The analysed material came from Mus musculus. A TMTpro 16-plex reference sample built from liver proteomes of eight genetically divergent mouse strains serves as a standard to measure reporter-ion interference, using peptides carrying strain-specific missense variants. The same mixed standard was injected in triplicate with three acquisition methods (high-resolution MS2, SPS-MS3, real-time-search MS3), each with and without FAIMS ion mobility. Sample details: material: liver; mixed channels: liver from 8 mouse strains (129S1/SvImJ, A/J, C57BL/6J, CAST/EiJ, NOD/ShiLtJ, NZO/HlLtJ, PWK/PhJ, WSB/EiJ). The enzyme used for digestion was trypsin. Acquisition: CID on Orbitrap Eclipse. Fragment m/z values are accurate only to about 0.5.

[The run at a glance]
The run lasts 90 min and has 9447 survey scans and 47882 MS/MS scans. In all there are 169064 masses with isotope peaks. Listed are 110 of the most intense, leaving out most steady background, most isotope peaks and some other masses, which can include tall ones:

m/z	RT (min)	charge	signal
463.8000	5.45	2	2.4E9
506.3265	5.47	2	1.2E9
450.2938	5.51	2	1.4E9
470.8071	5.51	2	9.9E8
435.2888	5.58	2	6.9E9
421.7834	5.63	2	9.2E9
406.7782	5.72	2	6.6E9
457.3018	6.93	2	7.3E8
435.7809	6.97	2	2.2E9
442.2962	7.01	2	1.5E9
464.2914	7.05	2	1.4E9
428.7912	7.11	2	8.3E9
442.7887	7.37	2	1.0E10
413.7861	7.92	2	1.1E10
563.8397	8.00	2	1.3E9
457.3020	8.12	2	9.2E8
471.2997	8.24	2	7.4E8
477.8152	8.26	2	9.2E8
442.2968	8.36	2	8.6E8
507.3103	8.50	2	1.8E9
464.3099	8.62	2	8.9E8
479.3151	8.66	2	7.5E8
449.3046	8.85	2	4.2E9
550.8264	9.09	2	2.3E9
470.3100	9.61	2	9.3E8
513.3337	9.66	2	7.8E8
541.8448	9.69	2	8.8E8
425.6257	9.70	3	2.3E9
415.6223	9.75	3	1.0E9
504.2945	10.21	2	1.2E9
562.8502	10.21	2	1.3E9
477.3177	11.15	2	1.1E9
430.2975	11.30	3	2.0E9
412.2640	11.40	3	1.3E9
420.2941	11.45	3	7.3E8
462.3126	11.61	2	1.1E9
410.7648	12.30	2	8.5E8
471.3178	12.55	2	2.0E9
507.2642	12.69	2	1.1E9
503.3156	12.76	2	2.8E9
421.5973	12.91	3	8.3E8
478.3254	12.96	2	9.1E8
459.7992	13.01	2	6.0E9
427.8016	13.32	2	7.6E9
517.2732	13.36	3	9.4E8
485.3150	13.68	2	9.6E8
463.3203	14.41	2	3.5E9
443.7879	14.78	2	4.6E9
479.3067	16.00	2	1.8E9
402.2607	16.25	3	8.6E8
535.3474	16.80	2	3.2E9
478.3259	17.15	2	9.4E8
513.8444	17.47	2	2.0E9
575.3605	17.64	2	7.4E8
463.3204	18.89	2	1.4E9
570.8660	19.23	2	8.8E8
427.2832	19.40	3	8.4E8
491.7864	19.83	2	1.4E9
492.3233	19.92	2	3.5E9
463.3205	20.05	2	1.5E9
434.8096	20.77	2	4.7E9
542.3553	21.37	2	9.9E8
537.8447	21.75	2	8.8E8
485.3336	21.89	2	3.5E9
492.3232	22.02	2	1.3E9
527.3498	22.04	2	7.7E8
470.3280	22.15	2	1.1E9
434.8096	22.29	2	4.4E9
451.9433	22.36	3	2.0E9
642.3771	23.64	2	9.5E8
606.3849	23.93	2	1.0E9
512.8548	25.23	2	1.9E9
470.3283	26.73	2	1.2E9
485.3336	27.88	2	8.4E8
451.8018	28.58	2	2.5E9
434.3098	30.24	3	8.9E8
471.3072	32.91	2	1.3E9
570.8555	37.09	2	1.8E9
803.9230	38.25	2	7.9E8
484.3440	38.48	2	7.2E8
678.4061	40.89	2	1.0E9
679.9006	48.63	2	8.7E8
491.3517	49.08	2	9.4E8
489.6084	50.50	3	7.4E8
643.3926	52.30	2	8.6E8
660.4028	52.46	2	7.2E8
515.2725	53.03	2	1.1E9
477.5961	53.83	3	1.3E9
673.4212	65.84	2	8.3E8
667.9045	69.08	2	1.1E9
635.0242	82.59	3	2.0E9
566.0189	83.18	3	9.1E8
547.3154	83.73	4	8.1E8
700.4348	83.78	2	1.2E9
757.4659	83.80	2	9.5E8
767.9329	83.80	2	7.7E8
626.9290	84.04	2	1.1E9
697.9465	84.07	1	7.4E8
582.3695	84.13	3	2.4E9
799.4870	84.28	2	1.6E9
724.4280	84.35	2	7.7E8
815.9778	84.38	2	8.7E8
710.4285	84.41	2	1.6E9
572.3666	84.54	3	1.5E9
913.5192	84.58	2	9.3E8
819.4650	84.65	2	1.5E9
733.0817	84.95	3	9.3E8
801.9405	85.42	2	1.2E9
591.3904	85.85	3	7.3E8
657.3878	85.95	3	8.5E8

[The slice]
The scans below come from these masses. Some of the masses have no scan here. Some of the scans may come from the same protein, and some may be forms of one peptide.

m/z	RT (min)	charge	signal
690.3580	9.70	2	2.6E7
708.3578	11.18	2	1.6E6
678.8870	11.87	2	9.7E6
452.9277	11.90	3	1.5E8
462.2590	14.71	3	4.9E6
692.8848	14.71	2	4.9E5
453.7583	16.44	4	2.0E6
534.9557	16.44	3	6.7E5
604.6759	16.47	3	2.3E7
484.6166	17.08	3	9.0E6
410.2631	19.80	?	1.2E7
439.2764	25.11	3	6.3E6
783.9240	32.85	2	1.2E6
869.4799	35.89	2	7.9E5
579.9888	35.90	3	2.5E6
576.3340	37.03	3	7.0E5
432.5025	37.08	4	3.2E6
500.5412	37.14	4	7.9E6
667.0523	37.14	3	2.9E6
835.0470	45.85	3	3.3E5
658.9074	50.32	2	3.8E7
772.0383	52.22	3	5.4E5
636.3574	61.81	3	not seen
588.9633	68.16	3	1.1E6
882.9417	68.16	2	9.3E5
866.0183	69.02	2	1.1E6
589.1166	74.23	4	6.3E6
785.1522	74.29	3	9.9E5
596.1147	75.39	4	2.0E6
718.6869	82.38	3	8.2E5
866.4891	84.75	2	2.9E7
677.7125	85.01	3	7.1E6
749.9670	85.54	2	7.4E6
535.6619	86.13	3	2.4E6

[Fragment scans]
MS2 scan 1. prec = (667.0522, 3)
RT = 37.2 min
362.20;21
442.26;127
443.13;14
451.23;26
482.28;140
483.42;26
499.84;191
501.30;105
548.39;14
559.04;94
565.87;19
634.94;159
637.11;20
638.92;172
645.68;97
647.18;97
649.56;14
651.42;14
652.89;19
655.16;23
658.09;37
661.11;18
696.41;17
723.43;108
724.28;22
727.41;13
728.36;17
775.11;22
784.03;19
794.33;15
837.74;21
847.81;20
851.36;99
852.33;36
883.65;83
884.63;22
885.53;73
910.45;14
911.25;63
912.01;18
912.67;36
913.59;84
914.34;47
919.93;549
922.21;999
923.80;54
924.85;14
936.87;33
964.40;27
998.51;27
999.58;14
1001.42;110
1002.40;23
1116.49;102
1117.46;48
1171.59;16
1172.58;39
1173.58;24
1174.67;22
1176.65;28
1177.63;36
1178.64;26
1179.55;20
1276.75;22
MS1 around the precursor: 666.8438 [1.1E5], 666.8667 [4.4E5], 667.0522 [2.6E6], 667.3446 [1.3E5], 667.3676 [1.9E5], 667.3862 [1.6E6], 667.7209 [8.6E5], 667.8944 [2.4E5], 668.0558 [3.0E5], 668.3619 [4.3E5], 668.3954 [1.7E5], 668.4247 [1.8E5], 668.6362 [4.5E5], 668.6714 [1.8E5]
Fragment matches: b(3)^2+ 362.20, y(2)^2+ 442.26, y(1) 451.23, y(3)^2+ 499.84, b(5)^2+ 501.30, b(6)^2+ 559.04, y(5)^2+ 638.92, b(3) 723.43, b(3) 13C 724.28, b(7)^2+ 775.11, y(2) 883.65, y(2) 13C 884.63, y(3) 998.51, y(3) 13C 999.58, b(5) 1001.42, b(5) 13C 1002.40, b(6) 1116.49, b(6) 13C 1117.46, y(5) 1276.75
Leading candidate: [TMTpro]-RFDYDDK[TMTpro]K[TMTpro] - 0.95
Protein: Cytochrome P450 2E1 (Cyp2e1, Q05421)

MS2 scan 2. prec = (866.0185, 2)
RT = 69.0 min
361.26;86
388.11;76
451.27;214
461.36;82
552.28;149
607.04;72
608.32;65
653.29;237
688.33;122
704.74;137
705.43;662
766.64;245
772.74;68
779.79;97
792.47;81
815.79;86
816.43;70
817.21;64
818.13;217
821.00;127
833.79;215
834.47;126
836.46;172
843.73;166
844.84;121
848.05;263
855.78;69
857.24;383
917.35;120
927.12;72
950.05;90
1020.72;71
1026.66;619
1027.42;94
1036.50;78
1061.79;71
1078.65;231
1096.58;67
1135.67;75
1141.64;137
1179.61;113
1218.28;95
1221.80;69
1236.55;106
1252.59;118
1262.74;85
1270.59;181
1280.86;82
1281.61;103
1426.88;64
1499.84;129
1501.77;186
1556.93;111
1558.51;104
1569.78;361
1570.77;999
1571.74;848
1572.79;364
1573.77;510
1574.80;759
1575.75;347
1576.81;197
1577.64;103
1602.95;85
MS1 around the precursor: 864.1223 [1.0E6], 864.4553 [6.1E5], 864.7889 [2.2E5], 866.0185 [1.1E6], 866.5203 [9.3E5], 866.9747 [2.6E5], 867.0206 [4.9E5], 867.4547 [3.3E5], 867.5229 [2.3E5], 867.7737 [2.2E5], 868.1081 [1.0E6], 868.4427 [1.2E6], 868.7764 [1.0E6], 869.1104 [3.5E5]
Fragment matches: y(1) 451.27, b(1) 461.36, y(2) 552.28, y(3) 653.29, b(3)-NH3 688.33, b(3) 705.43, y(4) 766.64, precursor-H2O^2+ 857.24, y(6) 1026.66, b(6)-NH3 1061.79, b(6) 1078.65, y(7) 1141.64, b(7) 1179.61, y(8)-H2O or a(8) 1252.59, b(8)-H2O 1262.74, y(8) 1270.59, b(8) 1280.86
Leading candidate: [TMTpro]-REDIFLTTK[TMTpro] - 0.70 or [TMTpro]-REDLFITTK[TMTpro] - 0.30
These differ only by I and L, which have the same mass.
Protein: Aldo-keto reductase family 1, member C19 (Akr1c19, G3X9Y6)

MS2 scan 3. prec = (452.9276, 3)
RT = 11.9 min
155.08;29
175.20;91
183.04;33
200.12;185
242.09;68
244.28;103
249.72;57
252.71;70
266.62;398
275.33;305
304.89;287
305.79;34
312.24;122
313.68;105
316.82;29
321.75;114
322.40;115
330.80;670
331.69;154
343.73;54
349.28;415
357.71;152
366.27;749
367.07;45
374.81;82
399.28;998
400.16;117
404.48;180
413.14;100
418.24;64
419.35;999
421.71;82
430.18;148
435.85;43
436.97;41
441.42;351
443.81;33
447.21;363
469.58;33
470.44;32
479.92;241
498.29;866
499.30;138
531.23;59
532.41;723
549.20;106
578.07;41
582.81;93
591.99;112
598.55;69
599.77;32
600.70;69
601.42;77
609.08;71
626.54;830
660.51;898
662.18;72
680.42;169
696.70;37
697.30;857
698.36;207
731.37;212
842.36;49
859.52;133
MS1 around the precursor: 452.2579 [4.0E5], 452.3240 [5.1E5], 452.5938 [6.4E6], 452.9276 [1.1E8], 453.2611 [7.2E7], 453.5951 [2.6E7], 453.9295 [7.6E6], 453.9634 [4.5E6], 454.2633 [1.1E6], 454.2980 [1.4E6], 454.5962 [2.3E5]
Fragment matches: y(1) 175.20, y(3)^2+ 200.12, y(4)^2+ 249.72, y(5)-H2O^2+ 304.89, y(2) 312.24, y(5)^2+ or y(8)^3+ 313.68, y(6)^2+ 349.28, b(4)^2+ 366.27, y(3) 399.28, y(3) 13C 400.16, y(7)-H2O^2+ 404.48, y(7)^2+ 413.14, b(1) 419.35, b(5)^2+ 430.18, precursor-H2O^3+ 447.21, b(6)^2+ 479.92, y(4) 498.29, y(4) 13C 499.30, b(2) 532.41, b(8)^2+ 591.99, y(5) 626.54, b(3) 660.51, y(6)-NH3 680.42, y(6) 697.30, y(6) 13C 698.36, b(4) 731.37, b(5) 859.52
Leading candidate: [TMTpro]-NLQAQVSHR - 0.99
Protein: Peroxisomal acyl-coenzyme A oxidase 1 (Acox1, Q9R0H0)

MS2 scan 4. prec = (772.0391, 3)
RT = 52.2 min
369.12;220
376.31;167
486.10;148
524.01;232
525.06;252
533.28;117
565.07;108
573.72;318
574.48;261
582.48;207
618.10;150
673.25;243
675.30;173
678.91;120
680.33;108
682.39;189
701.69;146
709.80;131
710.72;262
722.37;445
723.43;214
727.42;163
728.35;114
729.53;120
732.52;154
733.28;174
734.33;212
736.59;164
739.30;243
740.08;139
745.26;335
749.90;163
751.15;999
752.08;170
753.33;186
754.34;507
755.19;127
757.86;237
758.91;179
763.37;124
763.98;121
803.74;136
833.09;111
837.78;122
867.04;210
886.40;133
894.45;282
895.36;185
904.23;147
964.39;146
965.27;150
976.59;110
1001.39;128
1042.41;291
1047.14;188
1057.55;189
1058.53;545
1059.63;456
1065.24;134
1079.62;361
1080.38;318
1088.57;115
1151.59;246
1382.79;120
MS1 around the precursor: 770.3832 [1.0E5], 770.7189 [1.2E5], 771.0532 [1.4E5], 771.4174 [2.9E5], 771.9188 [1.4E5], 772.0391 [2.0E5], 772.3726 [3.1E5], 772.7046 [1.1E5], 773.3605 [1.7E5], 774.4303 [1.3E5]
Fragment matches: y(3) 369.12, b(10)^2+ 675.30, b(11)^2+ 710.72, b(12)^2+ 739.30, b(14)^2+ 803.74, y(9) 894.45, y(9) 13C 895.36, b(5) 964.39, b(18)^2+ 1042.41, y(12) 1079.62
Leading candidate: [TMTpro]-M[Oxidation]GYYETVAGGAGAGPGWHGR - 0.90
Protein: 5-oxoprolinase (Oplah, Q8K010)

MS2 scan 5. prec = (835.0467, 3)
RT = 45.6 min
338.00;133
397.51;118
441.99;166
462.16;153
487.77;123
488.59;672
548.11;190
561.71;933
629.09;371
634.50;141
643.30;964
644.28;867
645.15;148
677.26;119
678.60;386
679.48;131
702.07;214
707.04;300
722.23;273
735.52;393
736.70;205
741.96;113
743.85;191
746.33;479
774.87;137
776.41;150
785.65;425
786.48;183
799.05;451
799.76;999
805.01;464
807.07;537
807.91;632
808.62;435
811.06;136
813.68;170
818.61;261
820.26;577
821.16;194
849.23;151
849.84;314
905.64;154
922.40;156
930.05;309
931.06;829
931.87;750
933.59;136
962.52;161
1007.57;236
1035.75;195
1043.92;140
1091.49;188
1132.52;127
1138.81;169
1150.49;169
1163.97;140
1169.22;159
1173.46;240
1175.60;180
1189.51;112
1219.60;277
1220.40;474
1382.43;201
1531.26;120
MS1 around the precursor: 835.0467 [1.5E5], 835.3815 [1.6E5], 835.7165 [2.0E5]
Fragment matches: b(5)^2+ 487.77, b(2) 548.11, b(6)^2+ 561.71, b(3) 677.26, b(8)^2+ 678.60, b(9)^2+ 707.04, b(10)^2+ 735.52, b(11)^2+ 799.76, y(7) 807.07, b(12)^2+ 849.23, b(15)^2+ 1007.57, y(18)^2+ 1035.75, y(10) 1091.49, y(12) 1219.60, y(13) 1382.43
Leading candidate: [TMTpro]-ENEC[Carbamidomethyl]HFYAGGQVYPGEAS[Formyl]R - 0.80
Protein: Peroxiredoxin-4 (Prdx4, O08807), if the peptide is right

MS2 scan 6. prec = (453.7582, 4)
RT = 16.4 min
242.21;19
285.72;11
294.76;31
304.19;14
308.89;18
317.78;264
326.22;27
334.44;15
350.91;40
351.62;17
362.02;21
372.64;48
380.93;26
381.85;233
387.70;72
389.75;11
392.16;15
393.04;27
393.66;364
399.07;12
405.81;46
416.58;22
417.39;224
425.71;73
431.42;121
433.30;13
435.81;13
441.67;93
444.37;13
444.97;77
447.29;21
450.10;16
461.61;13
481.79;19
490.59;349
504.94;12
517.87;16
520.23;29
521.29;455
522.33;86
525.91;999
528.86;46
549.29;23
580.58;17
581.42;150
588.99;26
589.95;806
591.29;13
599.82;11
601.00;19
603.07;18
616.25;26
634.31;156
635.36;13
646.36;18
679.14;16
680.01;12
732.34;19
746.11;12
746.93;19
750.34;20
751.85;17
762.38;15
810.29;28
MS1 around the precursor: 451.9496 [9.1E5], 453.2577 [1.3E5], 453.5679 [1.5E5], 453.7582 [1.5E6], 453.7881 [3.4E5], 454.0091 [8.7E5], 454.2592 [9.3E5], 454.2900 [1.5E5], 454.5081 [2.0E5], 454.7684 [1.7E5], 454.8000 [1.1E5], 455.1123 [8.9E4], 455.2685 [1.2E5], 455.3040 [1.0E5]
Fragment matches: b(3)^2+ 317.78, b(4)^2+ 381.85, y(7)^3+ 393.66, b(5)^2+ 417.39, y(8)^3+ 431.42, y(5)^2+ 490.59, b(2) 521.29, b(2) 13C 522.33, y(6)^2+ 525.91, y(7)^2+ 589.95, b(3) 634.31, b(3) 13C 635.36
Leading candidate: [TMTpro]-SEIQAEQDRK[TMTpro] - 0.99
Protein: MICOS complex subunit Mic60 (Immt, Q8CAQ8)

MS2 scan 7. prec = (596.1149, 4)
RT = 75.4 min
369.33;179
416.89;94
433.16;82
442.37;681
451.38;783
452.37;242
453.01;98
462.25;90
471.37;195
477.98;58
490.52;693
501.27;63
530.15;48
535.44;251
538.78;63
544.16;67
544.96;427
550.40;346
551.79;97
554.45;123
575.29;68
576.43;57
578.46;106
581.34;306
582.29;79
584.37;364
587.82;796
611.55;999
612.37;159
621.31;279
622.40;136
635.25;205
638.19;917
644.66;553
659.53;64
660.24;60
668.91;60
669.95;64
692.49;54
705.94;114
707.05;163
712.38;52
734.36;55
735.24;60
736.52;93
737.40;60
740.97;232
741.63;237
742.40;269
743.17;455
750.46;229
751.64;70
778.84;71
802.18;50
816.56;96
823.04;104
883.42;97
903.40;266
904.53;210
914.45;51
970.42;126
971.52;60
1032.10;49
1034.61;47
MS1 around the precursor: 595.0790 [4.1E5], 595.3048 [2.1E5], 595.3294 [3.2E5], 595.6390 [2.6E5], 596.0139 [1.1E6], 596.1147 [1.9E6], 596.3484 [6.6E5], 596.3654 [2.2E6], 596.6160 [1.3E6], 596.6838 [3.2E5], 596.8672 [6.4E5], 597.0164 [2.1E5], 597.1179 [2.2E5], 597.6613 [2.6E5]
Fragment matches: b(1)^2+ 369.33, y(1) 451.38, y(1) 13C 452.37, b(8)^3+ 490.52, b(9)^3+ 544.96, y(2) 550.40, y(7)^2+ 554.45, b(5)^2+ 581.34, b(10)^3+ 587.82, y(3) 621.31, y(3) 13C 622.40, b(6)^2+ 638.19, b(12)^3+ 644.66, b(8)^2+ 735.24, y(4) 750.46, y(4) 13C 751.64, b(9)^2+ or b(2)-H2O 816.56, y(12)^2+ 823.04, y(6) 970.42, y(6) 13C 971.52
Leading candidate: [TMTpro]-K[TMTpro]PT[Formyl]VVLHGYEAVK[TMTpro] - 0.85
Protein: Cytochrome P450 2C50 (Cyp2c50, Q91X77) (or a close relative)

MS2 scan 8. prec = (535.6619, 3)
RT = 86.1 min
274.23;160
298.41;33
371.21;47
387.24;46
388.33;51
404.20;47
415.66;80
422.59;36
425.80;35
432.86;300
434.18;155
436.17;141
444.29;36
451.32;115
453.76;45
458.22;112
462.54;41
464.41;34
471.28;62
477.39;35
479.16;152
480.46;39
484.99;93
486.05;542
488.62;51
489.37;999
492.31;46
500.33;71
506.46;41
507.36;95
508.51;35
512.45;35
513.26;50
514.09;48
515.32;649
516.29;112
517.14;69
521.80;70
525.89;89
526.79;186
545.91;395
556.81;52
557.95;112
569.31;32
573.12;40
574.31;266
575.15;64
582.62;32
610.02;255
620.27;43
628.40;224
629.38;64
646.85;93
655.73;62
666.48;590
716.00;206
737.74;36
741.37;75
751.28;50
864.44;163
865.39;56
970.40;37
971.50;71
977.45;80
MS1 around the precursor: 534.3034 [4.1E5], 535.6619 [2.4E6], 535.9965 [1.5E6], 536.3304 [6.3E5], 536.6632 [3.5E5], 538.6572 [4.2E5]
Fragment matches: y(2) 274.23, y(7)^2+ 371.21, y(3) 387.24, b(5)^2+ 432.86, b(1) 434.18, y(4) 458.22, b(6)^2+ 489.37, y(5) 515.32, y(5) 13C 516.29, b(7)^2+ 545.91, b(8)^2+ 574.31, b(9)^2+ 610.02, b(3) 620.27, y(6) 628.40, y(6) 13C 629.38, b(10)^2+ 666.48, b(11)^2+ 716.00, y(7) 741.37, b(4) 751.28, b(5) 864.44, b(5) 13C 865.39, b(6) 977.45
Leading candidate: [TMTpro]-ESVMIIIGALVR - 0.99
Protein: Microsomal triglyceride transfer protein large subunit (Mttp, O08601)

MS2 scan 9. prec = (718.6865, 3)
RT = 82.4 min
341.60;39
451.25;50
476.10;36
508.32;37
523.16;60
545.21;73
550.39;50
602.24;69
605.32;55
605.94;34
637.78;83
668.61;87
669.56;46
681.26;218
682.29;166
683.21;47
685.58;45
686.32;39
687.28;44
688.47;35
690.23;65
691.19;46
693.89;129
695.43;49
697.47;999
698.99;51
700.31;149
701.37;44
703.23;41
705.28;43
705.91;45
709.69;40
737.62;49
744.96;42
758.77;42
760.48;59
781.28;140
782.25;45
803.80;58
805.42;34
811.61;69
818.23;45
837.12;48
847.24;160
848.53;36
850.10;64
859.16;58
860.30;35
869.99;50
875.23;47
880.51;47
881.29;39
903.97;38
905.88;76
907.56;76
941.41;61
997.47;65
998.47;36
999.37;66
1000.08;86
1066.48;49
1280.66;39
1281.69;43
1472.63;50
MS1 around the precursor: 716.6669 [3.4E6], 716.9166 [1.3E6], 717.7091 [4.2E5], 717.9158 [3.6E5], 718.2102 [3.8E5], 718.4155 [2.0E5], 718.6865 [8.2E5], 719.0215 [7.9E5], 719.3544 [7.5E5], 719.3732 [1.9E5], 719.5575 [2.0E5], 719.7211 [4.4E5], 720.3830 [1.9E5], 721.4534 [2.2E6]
Fragment matches: y(4) 545.21, b(7)^2+ 602.24, b(8)^2+ 637.78, b(3) 681.26, y(5) 682.29, y(5) 13C 683.21, b(9)^2+ 687.28, y(6) 781.28, y(6) 13C 782.25, b(11)^2+ 805.42, b(12)^2+ 869.99, y(7) 880.51, b(5) 941.41, y(9) 1066.48, b(10) 1472.63
Leading candidate: [TMTpro]-MNMPYM[Oxidation]DAVVHEIQR - 0.98
Protein: Cytochrome P450 2E1 (Cyp2e1, Q05421)

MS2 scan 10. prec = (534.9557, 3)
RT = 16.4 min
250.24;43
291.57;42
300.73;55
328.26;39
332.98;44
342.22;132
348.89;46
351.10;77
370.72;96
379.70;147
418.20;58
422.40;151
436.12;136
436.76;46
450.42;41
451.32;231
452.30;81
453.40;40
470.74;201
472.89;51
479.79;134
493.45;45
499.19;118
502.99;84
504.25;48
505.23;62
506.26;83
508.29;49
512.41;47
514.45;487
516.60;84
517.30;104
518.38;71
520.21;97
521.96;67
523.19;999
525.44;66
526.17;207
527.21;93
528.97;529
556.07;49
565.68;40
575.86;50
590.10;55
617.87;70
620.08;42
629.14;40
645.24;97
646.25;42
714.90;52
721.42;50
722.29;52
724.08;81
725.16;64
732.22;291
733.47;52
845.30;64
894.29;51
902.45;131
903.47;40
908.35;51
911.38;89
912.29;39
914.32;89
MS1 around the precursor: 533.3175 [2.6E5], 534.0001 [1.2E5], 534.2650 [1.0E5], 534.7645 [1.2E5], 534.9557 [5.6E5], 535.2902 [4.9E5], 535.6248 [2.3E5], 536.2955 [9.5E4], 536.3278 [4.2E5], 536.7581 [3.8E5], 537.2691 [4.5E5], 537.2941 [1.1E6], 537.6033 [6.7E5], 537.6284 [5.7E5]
Fragment matches: b(5)^2+ 379.70, y(3) 418.20, b(6)^2+ 436.12, b(7)-H2O^2+ 470.74, b(7)^2+ 479.79, b(2) 499.19, precursor-H2O^3+ 528.97, y(5) 645.24, y(5) 13C 646.25, b(11)^2+ 714.90, y(6) 732.22, y(7) 845.30, y(8) 902.45, y(8) 13C 903.47
Leading candidate: [TMTpro]-GHTTGLSLNNER - 0.99
Protein: Microsomal triglyceride transfer protein large subunit (Mttp, O08601)

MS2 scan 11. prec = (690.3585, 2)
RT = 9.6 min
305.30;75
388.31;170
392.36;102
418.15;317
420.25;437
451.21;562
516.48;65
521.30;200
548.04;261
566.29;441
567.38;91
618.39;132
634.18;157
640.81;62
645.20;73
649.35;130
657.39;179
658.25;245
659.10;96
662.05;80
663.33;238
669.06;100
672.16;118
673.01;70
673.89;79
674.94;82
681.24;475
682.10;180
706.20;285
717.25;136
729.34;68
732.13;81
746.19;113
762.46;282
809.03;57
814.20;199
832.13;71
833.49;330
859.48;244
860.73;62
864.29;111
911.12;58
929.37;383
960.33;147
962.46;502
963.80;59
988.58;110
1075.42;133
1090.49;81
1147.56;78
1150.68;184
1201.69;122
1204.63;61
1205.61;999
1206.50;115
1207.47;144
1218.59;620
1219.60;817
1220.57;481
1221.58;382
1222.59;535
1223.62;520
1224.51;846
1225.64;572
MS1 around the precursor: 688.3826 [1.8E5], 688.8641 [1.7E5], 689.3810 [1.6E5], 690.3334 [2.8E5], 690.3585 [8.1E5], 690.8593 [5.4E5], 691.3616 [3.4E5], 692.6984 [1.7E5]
Fragment matches: b(1) 392.36, y(3) 418.15, b(2) 521.30, y(5) 618.39, precursor-H2O^2+ 681.24, y(6)-NH3 729.34, b(4) 762.46, b(5) 833.49, y(7) 859.48, b(6) 962.46, y(8) 988.58, b(7) 1090.49, b(8) 1205.61, b(8) 13C 1206.50
Leading candidate: [TMTpro]-SEIQAEQDR - 0.99
Protein: MICOS complex subunit Mic60 (Immt, Q8CAQ8)

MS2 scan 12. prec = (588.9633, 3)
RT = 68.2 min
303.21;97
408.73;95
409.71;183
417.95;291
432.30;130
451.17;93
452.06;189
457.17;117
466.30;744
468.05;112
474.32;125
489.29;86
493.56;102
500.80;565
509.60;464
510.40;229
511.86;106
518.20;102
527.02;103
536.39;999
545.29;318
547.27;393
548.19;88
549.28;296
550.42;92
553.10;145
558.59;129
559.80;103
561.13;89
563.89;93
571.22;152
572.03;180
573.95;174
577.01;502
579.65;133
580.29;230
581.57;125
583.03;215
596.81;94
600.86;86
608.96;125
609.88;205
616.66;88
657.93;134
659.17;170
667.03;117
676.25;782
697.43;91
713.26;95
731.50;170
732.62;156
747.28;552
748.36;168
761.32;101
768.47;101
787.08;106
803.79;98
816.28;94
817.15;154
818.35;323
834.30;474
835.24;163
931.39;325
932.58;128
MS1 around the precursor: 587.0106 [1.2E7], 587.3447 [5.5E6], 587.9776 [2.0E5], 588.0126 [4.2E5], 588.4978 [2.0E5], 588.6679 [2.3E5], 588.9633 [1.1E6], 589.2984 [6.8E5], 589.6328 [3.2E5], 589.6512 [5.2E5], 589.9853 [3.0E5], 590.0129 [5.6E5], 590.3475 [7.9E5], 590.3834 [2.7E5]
Fragment matches: y(2) 303.21, y(3) 432.30, b(6)^2+ 466.30, y(8)^2+ 474.32, b(7)-H2O^2+ 500.80, b(7)^2+ 509.60, b(8)-H2O^2+ 536.39, b(8)^2+ 545.29, y(4) 547.27, y(4) 13C 548.19, b(2) 549.28, b(2) 13C 550.42, y(11)^2+ 608.96, b(9)^2+ 609.88, y(5)-NH3 659.17, y(5) 676.25, y(6) 747.28, y(6) 13C 748.36, b(4) 761.32, b(5) 818.35, y(7) 834.30, y(7) 13C 835.24, b(6) 931.39, b(6) 13C 932.58
Leading candidate: [TMTpro]-MLPDGLSAEDEQR - 0.99
Protein: Mitochondrial coenzyme A diphosphatase NUDT8 (Nudt8, Q9CR24)

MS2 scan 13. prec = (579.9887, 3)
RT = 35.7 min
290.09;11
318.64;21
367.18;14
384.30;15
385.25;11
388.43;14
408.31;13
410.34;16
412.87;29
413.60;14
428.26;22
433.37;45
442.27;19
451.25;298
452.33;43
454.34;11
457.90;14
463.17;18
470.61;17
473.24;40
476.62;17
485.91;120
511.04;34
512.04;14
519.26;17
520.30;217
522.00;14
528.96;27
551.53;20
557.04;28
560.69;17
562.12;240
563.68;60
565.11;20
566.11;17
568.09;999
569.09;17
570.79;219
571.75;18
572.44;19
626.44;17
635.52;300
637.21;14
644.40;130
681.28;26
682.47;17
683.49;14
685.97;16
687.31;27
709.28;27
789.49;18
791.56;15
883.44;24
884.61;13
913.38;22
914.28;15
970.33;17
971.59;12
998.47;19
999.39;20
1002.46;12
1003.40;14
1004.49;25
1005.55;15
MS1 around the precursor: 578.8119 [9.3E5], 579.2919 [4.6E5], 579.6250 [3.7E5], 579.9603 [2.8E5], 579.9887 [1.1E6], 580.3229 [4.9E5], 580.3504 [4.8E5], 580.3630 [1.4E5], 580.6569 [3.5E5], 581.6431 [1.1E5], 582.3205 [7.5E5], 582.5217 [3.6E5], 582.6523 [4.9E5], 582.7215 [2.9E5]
Fragment matches: y(5)^2+ 428.26, y(1) 451.25, y(1) 13C 452.33, b(6)^2+ 485.91, b(7)-H2O^2+ 520.30, a(2) 568.09, b(8)-H2O^2+ 570.79, b(9)-H2O^2+ or y(9)^2+ 635.52, b(9)^2+ 644.40, y(3) 681.28, b(5) 883.44, b(5) 13C 884.61
Leading candidate: [TMTpro]-YQSSLSSTEK[TMTpro] - 0.99
Protein: Endoplasmic reticulum aminopeptidase 1 (Erap1, Q9EQH2)

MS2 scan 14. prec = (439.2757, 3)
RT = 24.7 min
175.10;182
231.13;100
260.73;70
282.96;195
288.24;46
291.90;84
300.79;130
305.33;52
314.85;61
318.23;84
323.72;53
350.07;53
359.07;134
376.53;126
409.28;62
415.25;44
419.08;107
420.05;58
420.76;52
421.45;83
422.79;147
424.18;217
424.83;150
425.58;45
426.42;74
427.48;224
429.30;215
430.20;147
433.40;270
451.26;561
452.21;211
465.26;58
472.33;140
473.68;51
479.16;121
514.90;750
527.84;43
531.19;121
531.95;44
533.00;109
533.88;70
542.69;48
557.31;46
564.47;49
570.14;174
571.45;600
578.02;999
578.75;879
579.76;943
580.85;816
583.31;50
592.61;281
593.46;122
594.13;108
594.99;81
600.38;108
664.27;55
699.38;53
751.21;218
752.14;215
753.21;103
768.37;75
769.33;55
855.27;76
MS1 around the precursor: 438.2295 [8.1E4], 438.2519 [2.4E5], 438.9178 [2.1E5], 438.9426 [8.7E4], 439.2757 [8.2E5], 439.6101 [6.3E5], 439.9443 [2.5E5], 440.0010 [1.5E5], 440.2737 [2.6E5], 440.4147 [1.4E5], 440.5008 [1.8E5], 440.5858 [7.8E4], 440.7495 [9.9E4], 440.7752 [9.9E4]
Fragment matches: y(1) 175.10, b(1)^2+ 231.13, y(2) 288.24, y(5)^2+ 300.79, y(3) or b(4)^2+ 359.07, b(5)^2+ 422.79, y(4) 472.33, b(6)^2+ 479.16, b(7)^2+ 514.90, b(8)^2+ 571.45, y(5) 600.38, y(7) 768.37
Leading candidate: [TMTpro]-RSPAQIALR - 0.99
Protein: Aldo-keto reductase family 1, member C19 (Akr1c19, G3X9Y6)

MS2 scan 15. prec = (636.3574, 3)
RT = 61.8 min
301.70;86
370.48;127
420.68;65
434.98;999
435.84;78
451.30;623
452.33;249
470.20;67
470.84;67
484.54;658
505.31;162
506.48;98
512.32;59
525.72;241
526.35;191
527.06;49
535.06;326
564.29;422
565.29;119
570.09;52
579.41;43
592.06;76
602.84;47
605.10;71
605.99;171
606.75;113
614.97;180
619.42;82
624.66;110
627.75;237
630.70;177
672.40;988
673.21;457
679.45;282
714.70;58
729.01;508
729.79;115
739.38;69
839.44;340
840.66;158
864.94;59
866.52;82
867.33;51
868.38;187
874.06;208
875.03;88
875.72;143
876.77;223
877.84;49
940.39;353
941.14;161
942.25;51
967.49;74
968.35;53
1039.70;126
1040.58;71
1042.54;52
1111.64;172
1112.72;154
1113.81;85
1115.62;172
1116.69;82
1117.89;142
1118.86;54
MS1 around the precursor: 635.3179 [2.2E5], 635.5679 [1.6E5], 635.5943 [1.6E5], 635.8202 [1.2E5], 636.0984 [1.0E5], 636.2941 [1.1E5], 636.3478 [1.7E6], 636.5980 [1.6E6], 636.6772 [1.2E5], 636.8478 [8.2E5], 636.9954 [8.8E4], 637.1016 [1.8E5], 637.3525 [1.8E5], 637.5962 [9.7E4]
Fragment matches: b(4)^2+ 370.48, b(5)^2+ 434.98, y(1) 451.30, y(1) 13C 452.33, y(5)^2+ 470.84, b(6)^2+ 484.54, b(2) 505.31, b(7)^2+ 535.06, y(2) 564.29, y(2) 13C 565.29, b(8)-H2O^2+ 605.99, b(8)^2+ 614.97, precursor-H2O^3+ 630.70, b(9)^2+ 672.40, y(3) 679.45, b(10)^2+ 729.01, b(4) 739.38, y(4) 839.44, b(5) 868.38, y(5) 940.39, b(6) 967.49, b(6) 13C 968.35, y(6) 1039.70, y(6) 13C 1040.58
Leading candidate: [TMTpro]-SLPHEVTC[Carbamidomethyl]DIK[TMTpro] - 0.99
Protein: Cytochrome P450 2C50 (Cyp2c50, Q91X77)

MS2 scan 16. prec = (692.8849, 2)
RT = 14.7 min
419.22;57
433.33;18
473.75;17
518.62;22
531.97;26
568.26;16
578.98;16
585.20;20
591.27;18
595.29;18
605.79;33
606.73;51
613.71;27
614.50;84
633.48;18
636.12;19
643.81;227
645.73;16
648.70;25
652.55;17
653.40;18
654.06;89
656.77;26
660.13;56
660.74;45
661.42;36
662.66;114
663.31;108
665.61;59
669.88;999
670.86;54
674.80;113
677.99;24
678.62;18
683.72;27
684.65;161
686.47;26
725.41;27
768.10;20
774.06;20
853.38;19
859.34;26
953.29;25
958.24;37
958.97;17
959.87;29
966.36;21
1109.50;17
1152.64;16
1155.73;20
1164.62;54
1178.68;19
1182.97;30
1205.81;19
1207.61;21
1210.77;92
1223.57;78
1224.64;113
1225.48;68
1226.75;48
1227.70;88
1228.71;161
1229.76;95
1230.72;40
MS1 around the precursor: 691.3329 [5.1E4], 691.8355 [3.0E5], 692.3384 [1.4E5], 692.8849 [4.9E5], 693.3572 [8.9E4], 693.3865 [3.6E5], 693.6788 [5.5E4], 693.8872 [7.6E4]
Relative to scan 3, this peptide measures about 27.99 Da heavier. Shared peaks include scan 3's b(1), b(3) and b(5). Shifted by that mass: scan 3's y(5) to 654.06, y(6) to 725.41.
Fragment matches: b(1) 419.22, y(5) 654.06, b(3) 660.13, precursor-H2O^2+ 683.72, precursor-NH3^2+ 684.65, y(6) 725.41, b(5) 859.34, b(6) 958.24, y(8) 966.36, b(8) 1210.77
Leading candidate: [TMTpro]-NLQAQVS[Formyl]HR - 0.85
Protein: Peroxisomal acyl-coenzyme A oxidase 1 (Acox1, Q9R0H0)

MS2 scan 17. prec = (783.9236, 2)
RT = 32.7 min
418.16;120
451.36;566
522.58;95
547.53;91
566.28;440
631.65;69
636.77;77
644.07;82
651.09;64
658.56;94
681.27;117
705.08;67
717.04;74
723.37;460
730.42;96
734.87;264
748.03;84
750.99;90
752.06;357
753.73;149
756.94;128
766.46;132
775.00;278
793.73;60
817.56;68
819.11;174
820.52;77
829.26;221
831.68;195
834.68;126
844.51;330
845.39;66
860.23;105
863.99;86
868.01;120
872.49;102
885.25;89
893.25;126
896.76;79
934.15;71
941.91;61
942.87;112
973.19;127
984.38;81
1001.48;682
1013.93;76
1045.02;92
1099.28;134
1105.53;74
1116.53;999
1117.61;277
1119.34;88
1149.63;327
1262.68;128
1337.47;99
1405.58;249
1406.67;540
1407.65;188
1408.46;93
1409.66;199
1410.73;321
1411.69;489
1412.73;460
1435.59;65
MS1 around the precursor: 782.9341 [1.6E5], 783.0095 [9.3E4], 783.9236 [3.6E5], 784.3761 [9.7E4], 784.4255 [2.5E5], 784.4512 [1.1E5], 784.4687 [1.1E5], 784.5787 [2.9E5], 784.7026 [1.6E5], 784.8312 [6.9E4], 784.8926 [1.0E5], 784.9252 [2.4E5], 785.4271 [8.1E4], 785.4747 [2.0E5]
Relative to scan 1, this peptide measures about 432.30 Da lighter. Shared peaks include scan 1's b(3), b(5), b(6) and y(1). Moved by the same mass: that scan's y(3) to 566.28 (y(2) here), y(5) to 844.51 (y(4) here).
Fragment matches: y(1) 451.36, y(2) 566.28, y(3) 681.27, b(3) 723.37, precursor-H2O^2+ 775.00, y(4) 844.51, y(4) 13C 845.39, b(5)-NH3 984.38, b(5) 1001.48, b(6) 1116.53, b(6) 13C 1117.61
Leading candidate: [TMTpro]-RFDYDDK[TMTpro] - 0.85
Protein: Cytochrome P450 2E1 (Cyp2e1, Q05421)

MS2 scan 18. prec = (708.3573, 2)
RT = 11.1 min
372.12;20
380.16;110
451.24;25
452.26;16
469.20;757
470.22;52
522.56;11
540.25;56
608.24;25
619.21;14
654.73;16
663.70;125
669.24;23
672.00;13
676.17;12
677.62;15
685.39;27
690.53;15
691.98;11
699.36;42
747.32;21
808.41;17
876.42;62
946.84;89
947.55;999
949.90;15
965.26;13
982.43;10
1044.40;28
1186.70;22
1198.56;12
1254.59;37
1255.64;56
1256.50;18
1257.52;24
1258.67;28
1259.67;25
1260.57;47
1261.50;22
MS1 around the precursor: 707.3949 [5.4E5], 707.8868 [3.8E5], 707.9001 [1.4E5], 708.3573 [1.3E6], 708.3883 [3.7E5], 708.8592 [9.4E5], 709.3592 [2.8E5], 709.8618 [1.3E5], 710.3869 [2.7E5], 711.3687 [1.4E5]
Fragment matches: y(4) 372.12, y(5)-H2O 451.24, y(5) 469.20, y(5) 13C 470.22, y(6) 540.25, y(7) 669.24, precursor-H2O^2+ 699.36, b(4) 747.32, b(5) 876.42, b(6) 947.55, b(7) 1044.40, b(9) 1198.56
Leading candidate: [TMTpro]-DQAQEAPPGQA - 0.99
Protein: Dipeptidyl peptidase 3 (Dpp3, Q99KK7) (or a close relative)

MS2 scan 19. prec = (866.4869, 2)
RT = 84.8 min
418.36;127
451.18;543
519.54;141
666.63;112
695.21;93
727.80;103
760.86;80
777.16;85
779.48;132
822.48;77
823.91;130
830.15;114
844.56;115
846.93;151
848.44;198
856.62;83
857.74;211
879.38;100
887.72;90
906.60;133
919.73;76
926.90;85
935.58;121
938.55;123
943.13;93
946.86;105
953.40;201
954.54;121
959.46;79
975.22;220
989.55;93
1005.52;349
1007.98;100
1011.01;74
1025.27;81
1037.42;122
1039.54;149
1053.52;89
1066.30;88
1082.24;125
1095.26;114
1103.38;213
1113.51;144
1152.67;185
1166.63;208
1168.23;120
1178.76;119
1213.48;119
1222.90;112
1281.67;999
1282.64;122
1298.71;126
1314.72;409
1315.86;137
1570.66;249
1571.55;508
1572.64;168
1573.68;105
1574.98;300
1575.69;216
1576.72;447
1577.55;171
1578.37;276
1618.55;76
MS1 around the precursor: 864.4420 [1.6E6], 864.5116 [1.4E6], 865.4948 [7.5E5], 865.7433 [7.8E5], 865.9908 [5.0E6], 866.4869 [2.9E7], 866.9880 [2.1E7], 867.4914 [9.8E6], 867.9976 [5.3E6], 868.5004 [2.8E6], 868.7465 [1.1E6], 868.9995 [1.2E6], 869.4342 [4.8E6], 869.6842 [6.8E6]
Fragment matches: b(1) 418.36, y(1) 451.18, b(2) 519.54, b(3) 666.63, y(3) 695.21, b(4) 779.48, precursor-H2O^2+ 857.74, y(5) 953.40, y(5) 13C 954.54, b(6) 1037.42, b(7) 1166.63, y(7) 1213.48, b(8) 1281.67, b(8) 13C 1282.64, y(8) 1314.72, y(8) 13C 1315.86
Leading candidate: [TMTpro]-LTFLEEEDK[TMTpro] - 0.99
Protein: Dipeptidyl peptidase 3 (Dpp3, Q99KK7)

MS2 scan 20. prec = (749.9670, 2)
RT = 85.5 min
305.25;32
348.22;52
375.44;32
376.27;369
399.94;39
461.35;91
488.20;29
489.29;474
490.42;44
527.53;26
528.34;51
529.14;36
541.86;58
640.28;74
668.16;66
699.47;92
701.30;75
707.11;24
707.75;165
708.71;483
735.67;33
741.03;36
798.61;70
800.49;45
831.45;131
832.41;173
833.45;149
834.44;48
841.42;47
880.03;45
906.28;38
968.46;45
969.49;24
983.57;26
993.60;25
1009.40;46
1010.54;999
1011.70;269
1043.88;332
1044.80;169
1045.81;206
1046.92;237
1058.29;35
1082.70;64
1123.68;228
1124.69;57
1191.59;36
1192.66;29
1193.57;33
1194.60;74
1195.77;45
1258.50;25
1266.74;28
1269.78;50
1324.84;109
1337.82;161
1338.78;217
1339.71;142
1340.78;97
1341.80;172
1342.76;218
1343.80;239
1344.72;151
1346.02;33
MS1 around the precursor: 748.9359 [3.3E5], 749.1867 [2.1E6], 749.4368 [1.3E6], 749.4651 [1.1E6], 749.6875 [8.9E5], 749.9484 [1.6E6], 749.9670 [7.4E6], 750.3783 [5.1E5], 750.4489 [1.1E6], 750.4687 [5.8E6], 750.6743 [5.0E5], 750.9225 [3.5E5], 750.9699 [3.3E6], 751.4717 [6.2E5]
Fragment matches: a(1) 348.22, b(1) 376.27, a(2) 461.35, b(2) 489.29, b(2) 13C 490.42, b(4) 699.47, y(6) 701.30, precursor-H2O^2+ 741.03, b(5) 798.61, y(7) 800.49, b(7) 983.57, y(9)-NH3 993.60, y(9) 1010.54, y(9) 13C 1011.70, b(8) 1082.70, y(10) 1123.68, y(10) 13C 1124.69, b(9) 1195.77, b(10) 1324.84
Leading candidate: [TMTpro]-AIPIVGQVLER - 0.99
Protein: Microsomal triglyceride transfer protein large subunit (Mttp, O08601)

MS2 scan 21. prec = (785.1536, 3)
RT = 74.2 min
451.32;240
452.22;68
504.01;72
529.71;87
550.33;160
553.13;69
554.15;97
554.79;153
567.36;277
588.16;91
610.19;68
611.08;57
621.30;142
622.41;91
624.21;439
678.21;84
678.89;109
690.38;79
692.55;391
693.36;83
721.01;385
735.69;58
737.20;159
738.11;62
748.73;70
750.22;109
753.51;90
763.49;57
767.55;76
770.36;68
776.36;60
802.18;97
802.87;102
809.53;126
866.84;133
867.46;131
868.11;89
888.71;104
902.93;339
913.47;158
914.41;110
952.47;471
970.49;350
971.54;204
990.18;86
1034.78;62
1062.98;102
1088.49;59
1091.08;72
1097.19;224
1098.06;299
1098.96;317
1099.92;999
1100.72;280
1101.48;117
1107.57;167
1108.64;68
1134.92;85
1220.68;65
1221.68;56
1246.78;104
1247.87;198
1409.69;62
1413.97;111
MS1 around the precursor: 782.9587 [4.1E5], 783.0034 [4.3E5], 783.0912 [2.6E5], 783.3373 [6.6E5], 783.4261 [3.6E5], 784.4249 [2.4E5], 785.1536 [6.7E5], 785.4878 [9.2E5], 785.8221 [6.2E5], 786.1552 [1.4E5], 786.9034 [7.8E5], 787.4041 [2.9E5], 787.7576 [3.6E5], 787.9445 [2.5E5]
Compared with scan 7, this peptide measures about 27.99 Da lighter. The peaks in common include scan 7's y(1), y(2), y(3), y(6) and y(7)^2+. Moved by the same mass, divided by the ion's charge: scan 7's b(5)^2+ to 567.36, b(6)^2+ to 624.21, b(8)^2+ to 721.01.
Fragment matches: y(1) 451.32, y(1) 13C 452.22, y(2) 550.33, y(7)^2+ 554.79, b(5)^2+ 567.36, y(3) 621.30, b(6)^2+ 624.21, b(7)^2+ 692.55, b(8)^2+ 721.01, b(9)^2+ 802.87, b(10)^2+ 866.84, b(11)^2+ 902.93, y(5) 913.47, y(5) 13C 914.41, b(12)^2+ 952.47, y(6) 970.49, y(6) 13C 971.54, b(4) 1034.78, y(7) 1107.57, y(7) 13C 1108.64, y(8) 1220.68, y(8) 13C 1221.68, b(6) 1246.78
Leading candidate: [TMTpro]-K[TMTpro]PTVVLHGYEAVK[TMTpro] - 0.99
Protein: Cytochrome P450 2C50 (Cyp2c50, Q91X77) (or a close relative)

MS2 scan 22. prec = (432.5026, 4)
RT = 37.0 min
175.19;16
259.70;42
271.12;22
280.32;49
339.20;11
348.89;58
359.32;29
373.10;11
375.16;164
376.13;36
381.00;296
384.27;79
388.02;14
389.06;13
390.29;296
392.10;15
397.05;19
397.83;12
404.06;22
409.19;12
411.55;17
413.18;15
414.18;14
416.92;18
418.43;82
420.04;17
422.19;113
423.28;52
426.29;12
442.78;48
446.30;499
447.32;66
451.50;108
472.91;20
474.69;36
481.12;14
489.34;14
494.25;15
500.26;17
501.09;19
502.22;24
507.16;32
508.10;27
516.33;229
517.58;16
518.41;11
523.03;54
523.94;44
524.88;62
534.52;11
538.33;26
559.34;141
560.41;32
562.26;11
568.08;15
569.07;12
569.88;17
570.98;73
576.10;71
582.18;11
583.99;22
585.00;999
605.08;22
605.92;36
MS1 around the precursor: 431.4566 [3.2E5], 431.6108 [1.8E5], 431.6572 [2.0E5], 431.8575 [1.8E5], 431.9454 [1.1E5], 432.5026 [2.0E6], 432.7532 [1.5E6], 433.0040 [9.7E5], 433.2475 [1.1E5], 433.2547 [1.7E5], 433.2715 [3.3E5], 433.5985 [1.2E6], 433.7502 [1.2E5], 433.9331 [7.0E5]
Fragment matches: y(6)^2+ 348.89, y(3) 375.16, y(3) 13C 376.13, b(8)^3+ 390.29, b(5)^2+ or b(9)-H2O^3+ 422.19, y(8)^2+ 442.78, y(4) 446.30, y(4) 13C 447.32, b(7)^2+ 516.33, y(5) 559.34, y(5) 13C 560.41, b(8)^2+ 585.00
Leading candidate: [TMTpro]-GRPLDTSHIASIR - 0.99
Protein: 5-oxoprolinase (Oplah, Q8K010)

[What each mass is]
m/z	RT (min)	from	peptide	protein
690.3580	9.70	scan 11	[TMTpro]-SEIQAEQDR	Immt
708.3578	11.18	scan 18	[TMTpro]-DQAQEAPPGQA	Dpp3 (or a close relative)
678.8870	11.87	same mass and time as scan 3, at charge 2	[TMTpro]-NLQAQVSHR	Acox1
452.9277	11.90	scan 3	[TMTpro]-NLQAQVSHR	Acox1
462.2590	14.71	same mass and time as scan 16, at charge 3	[TMTpro]-NLQAQVS[Formyl]HR	Acox1
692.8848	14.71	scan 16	[TMTpro]-NLQAQVS[Formyl]HR	Acox1
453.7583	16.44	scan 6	[TMTpro]-SEIQAEQDRK[TMTpro]	Immt
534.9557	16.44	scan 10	[TMTpro]-GHTTGLSLNNER	Mttp
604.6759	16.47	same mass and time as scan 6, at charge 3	[TMTpro]-SEIQAEQDRK[TMTpro]	Immt
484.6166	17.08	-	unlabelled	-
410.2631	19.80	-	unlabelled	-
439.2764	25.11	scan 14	[TMTpro]-RSPAQIALR	Akr1c19
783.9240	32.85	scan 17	[TMTpro]-RFDYDDK[TMTpro]	Cyp2e1
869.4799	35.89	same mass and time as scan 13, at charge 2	[TMTpro]-YQSSLSSTEK[TMTpro]	Erap1
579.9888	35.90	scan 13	[TMTpro]-YQSSLSSTEK[TMTpro]	Erap1
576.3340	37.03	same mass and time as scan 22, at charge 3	[TMTpro]-GRPLDTSHIASIR	Oplah
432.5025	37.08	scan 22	[TMTpro]-GRPLDTSHIASIR	Oplah
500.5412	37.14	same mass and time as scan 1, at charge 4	[TMTpro]-RFDYDDK[TMTpro]K[TMTpro]	Cyp2e1
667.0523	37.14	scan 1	[TMTpro]-RFDYDDK[TMTpro]K[TMTpro]	Cyp2e1
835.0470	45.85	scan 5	[TMTpro]-ENEC[Carbamidomethyl]HFYAGGQVYPGEAS[Formyl]R (uncertain)	Prdx4, if the peptide is right
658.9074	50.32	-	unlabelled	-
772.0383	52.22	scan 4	[TMTpro]-M[Oxidation]GYYETVAGGAGAGPGWHGR	Oplah
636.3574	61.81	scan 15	[TMTpro]-SLPHEVTC[Carbamidomethyl]DIK[TMTpro]	Cyp2c50
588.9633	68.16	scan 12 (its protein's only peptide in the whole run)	[TMTpro]-MLPDGLSAEDEQR	Nudt8 (rests on one peptide)
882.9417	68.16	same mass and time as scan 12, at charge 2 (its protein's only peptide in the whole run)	[TMTpro]-MLPDGLSAEDEQR	Nudt8 (rests on one peptide)
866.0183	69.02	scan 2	[TMTpro]-REDIFLTTK[TMTpro] (I or L uncertain)	Akr1c19
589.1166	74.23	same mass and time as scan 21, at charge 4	[TMTpro]-K[TMTpro]PTVVLHGYEAVK[TMTpro]	Cyp2c50 (or a close relative)
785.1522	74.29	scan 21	[TMTpro]-K[TMTpro]PTVVLHGYEAVK[TMTpro]	Cyp2c50 (or a close relative)
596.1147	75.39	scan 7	[TMTpro]-K[TMTpro]PT[Formyl]VVLHGYEAVK[TMTpro]	Cyp2c50 (or a close relative)
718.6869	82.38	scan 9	[TMTpro]-MNMPYM[Oxidation]DAVVHEIQR	Cyp2e1
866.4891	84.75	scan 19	[TMTpro]-LTFLEEEDK[TMTpro]	Dpp3
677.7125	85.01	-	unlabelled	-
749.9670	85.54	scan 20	[TMTpro]-AIPIVGQVLER	Mttp
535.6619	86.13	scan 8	[TMTpro]-ESVMIIIGALVR	Mttp

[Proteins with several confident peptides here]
- Scans 1, 9 and 17: 3 peptides of Cytochrome P450 2E1 (Cyp2e1, Q05421). These scans cover residues 188-195 and 345-359 of its 493 residues.
- Scans 2 and 14: 2 peptides of Aldo-keto reductase family 1, member C19 (Akr1c19, G3X9Y6). These scans cover residues 76-84 and 250-258 of its 323 residues.
- Scans 4 and 22: 2 peptides of 5-oxoprolinase (Oplah, Q8K010). These scans cover residues 66-78 and 1114-1133 of its 1288 residues.
- Scans 6 and 11: 2 peptides of MICOS complex subunit Mic60 (Immt, Q8CAQ8). These scans cover residues 457-466 of its 757 residues.
- Scans 7, 15 and 21: 2 peptides of Cytochrome P450 2C50 (Cyp2c50, Q91X77). These scans cover residues 72-84 and 365-375 of its 490 residues. 1 of the peptides could also come from a close relative.
- Scans 8, 10 and 20: 3 peptides of Microsomal triglyceride transfer protein large subunit (Mttp, O08601). These scans cover residues 21-32, 286-296 and 426-437 of its 894 residues.
- Scans 18 and 19: 2 peptides of Dipeptidyl peptidase 3 (Dpp3, Q99KK7). These scans cover residues 424-432 and 728-738 of its 738 residues. 1 of the peptides could also come from a close relative.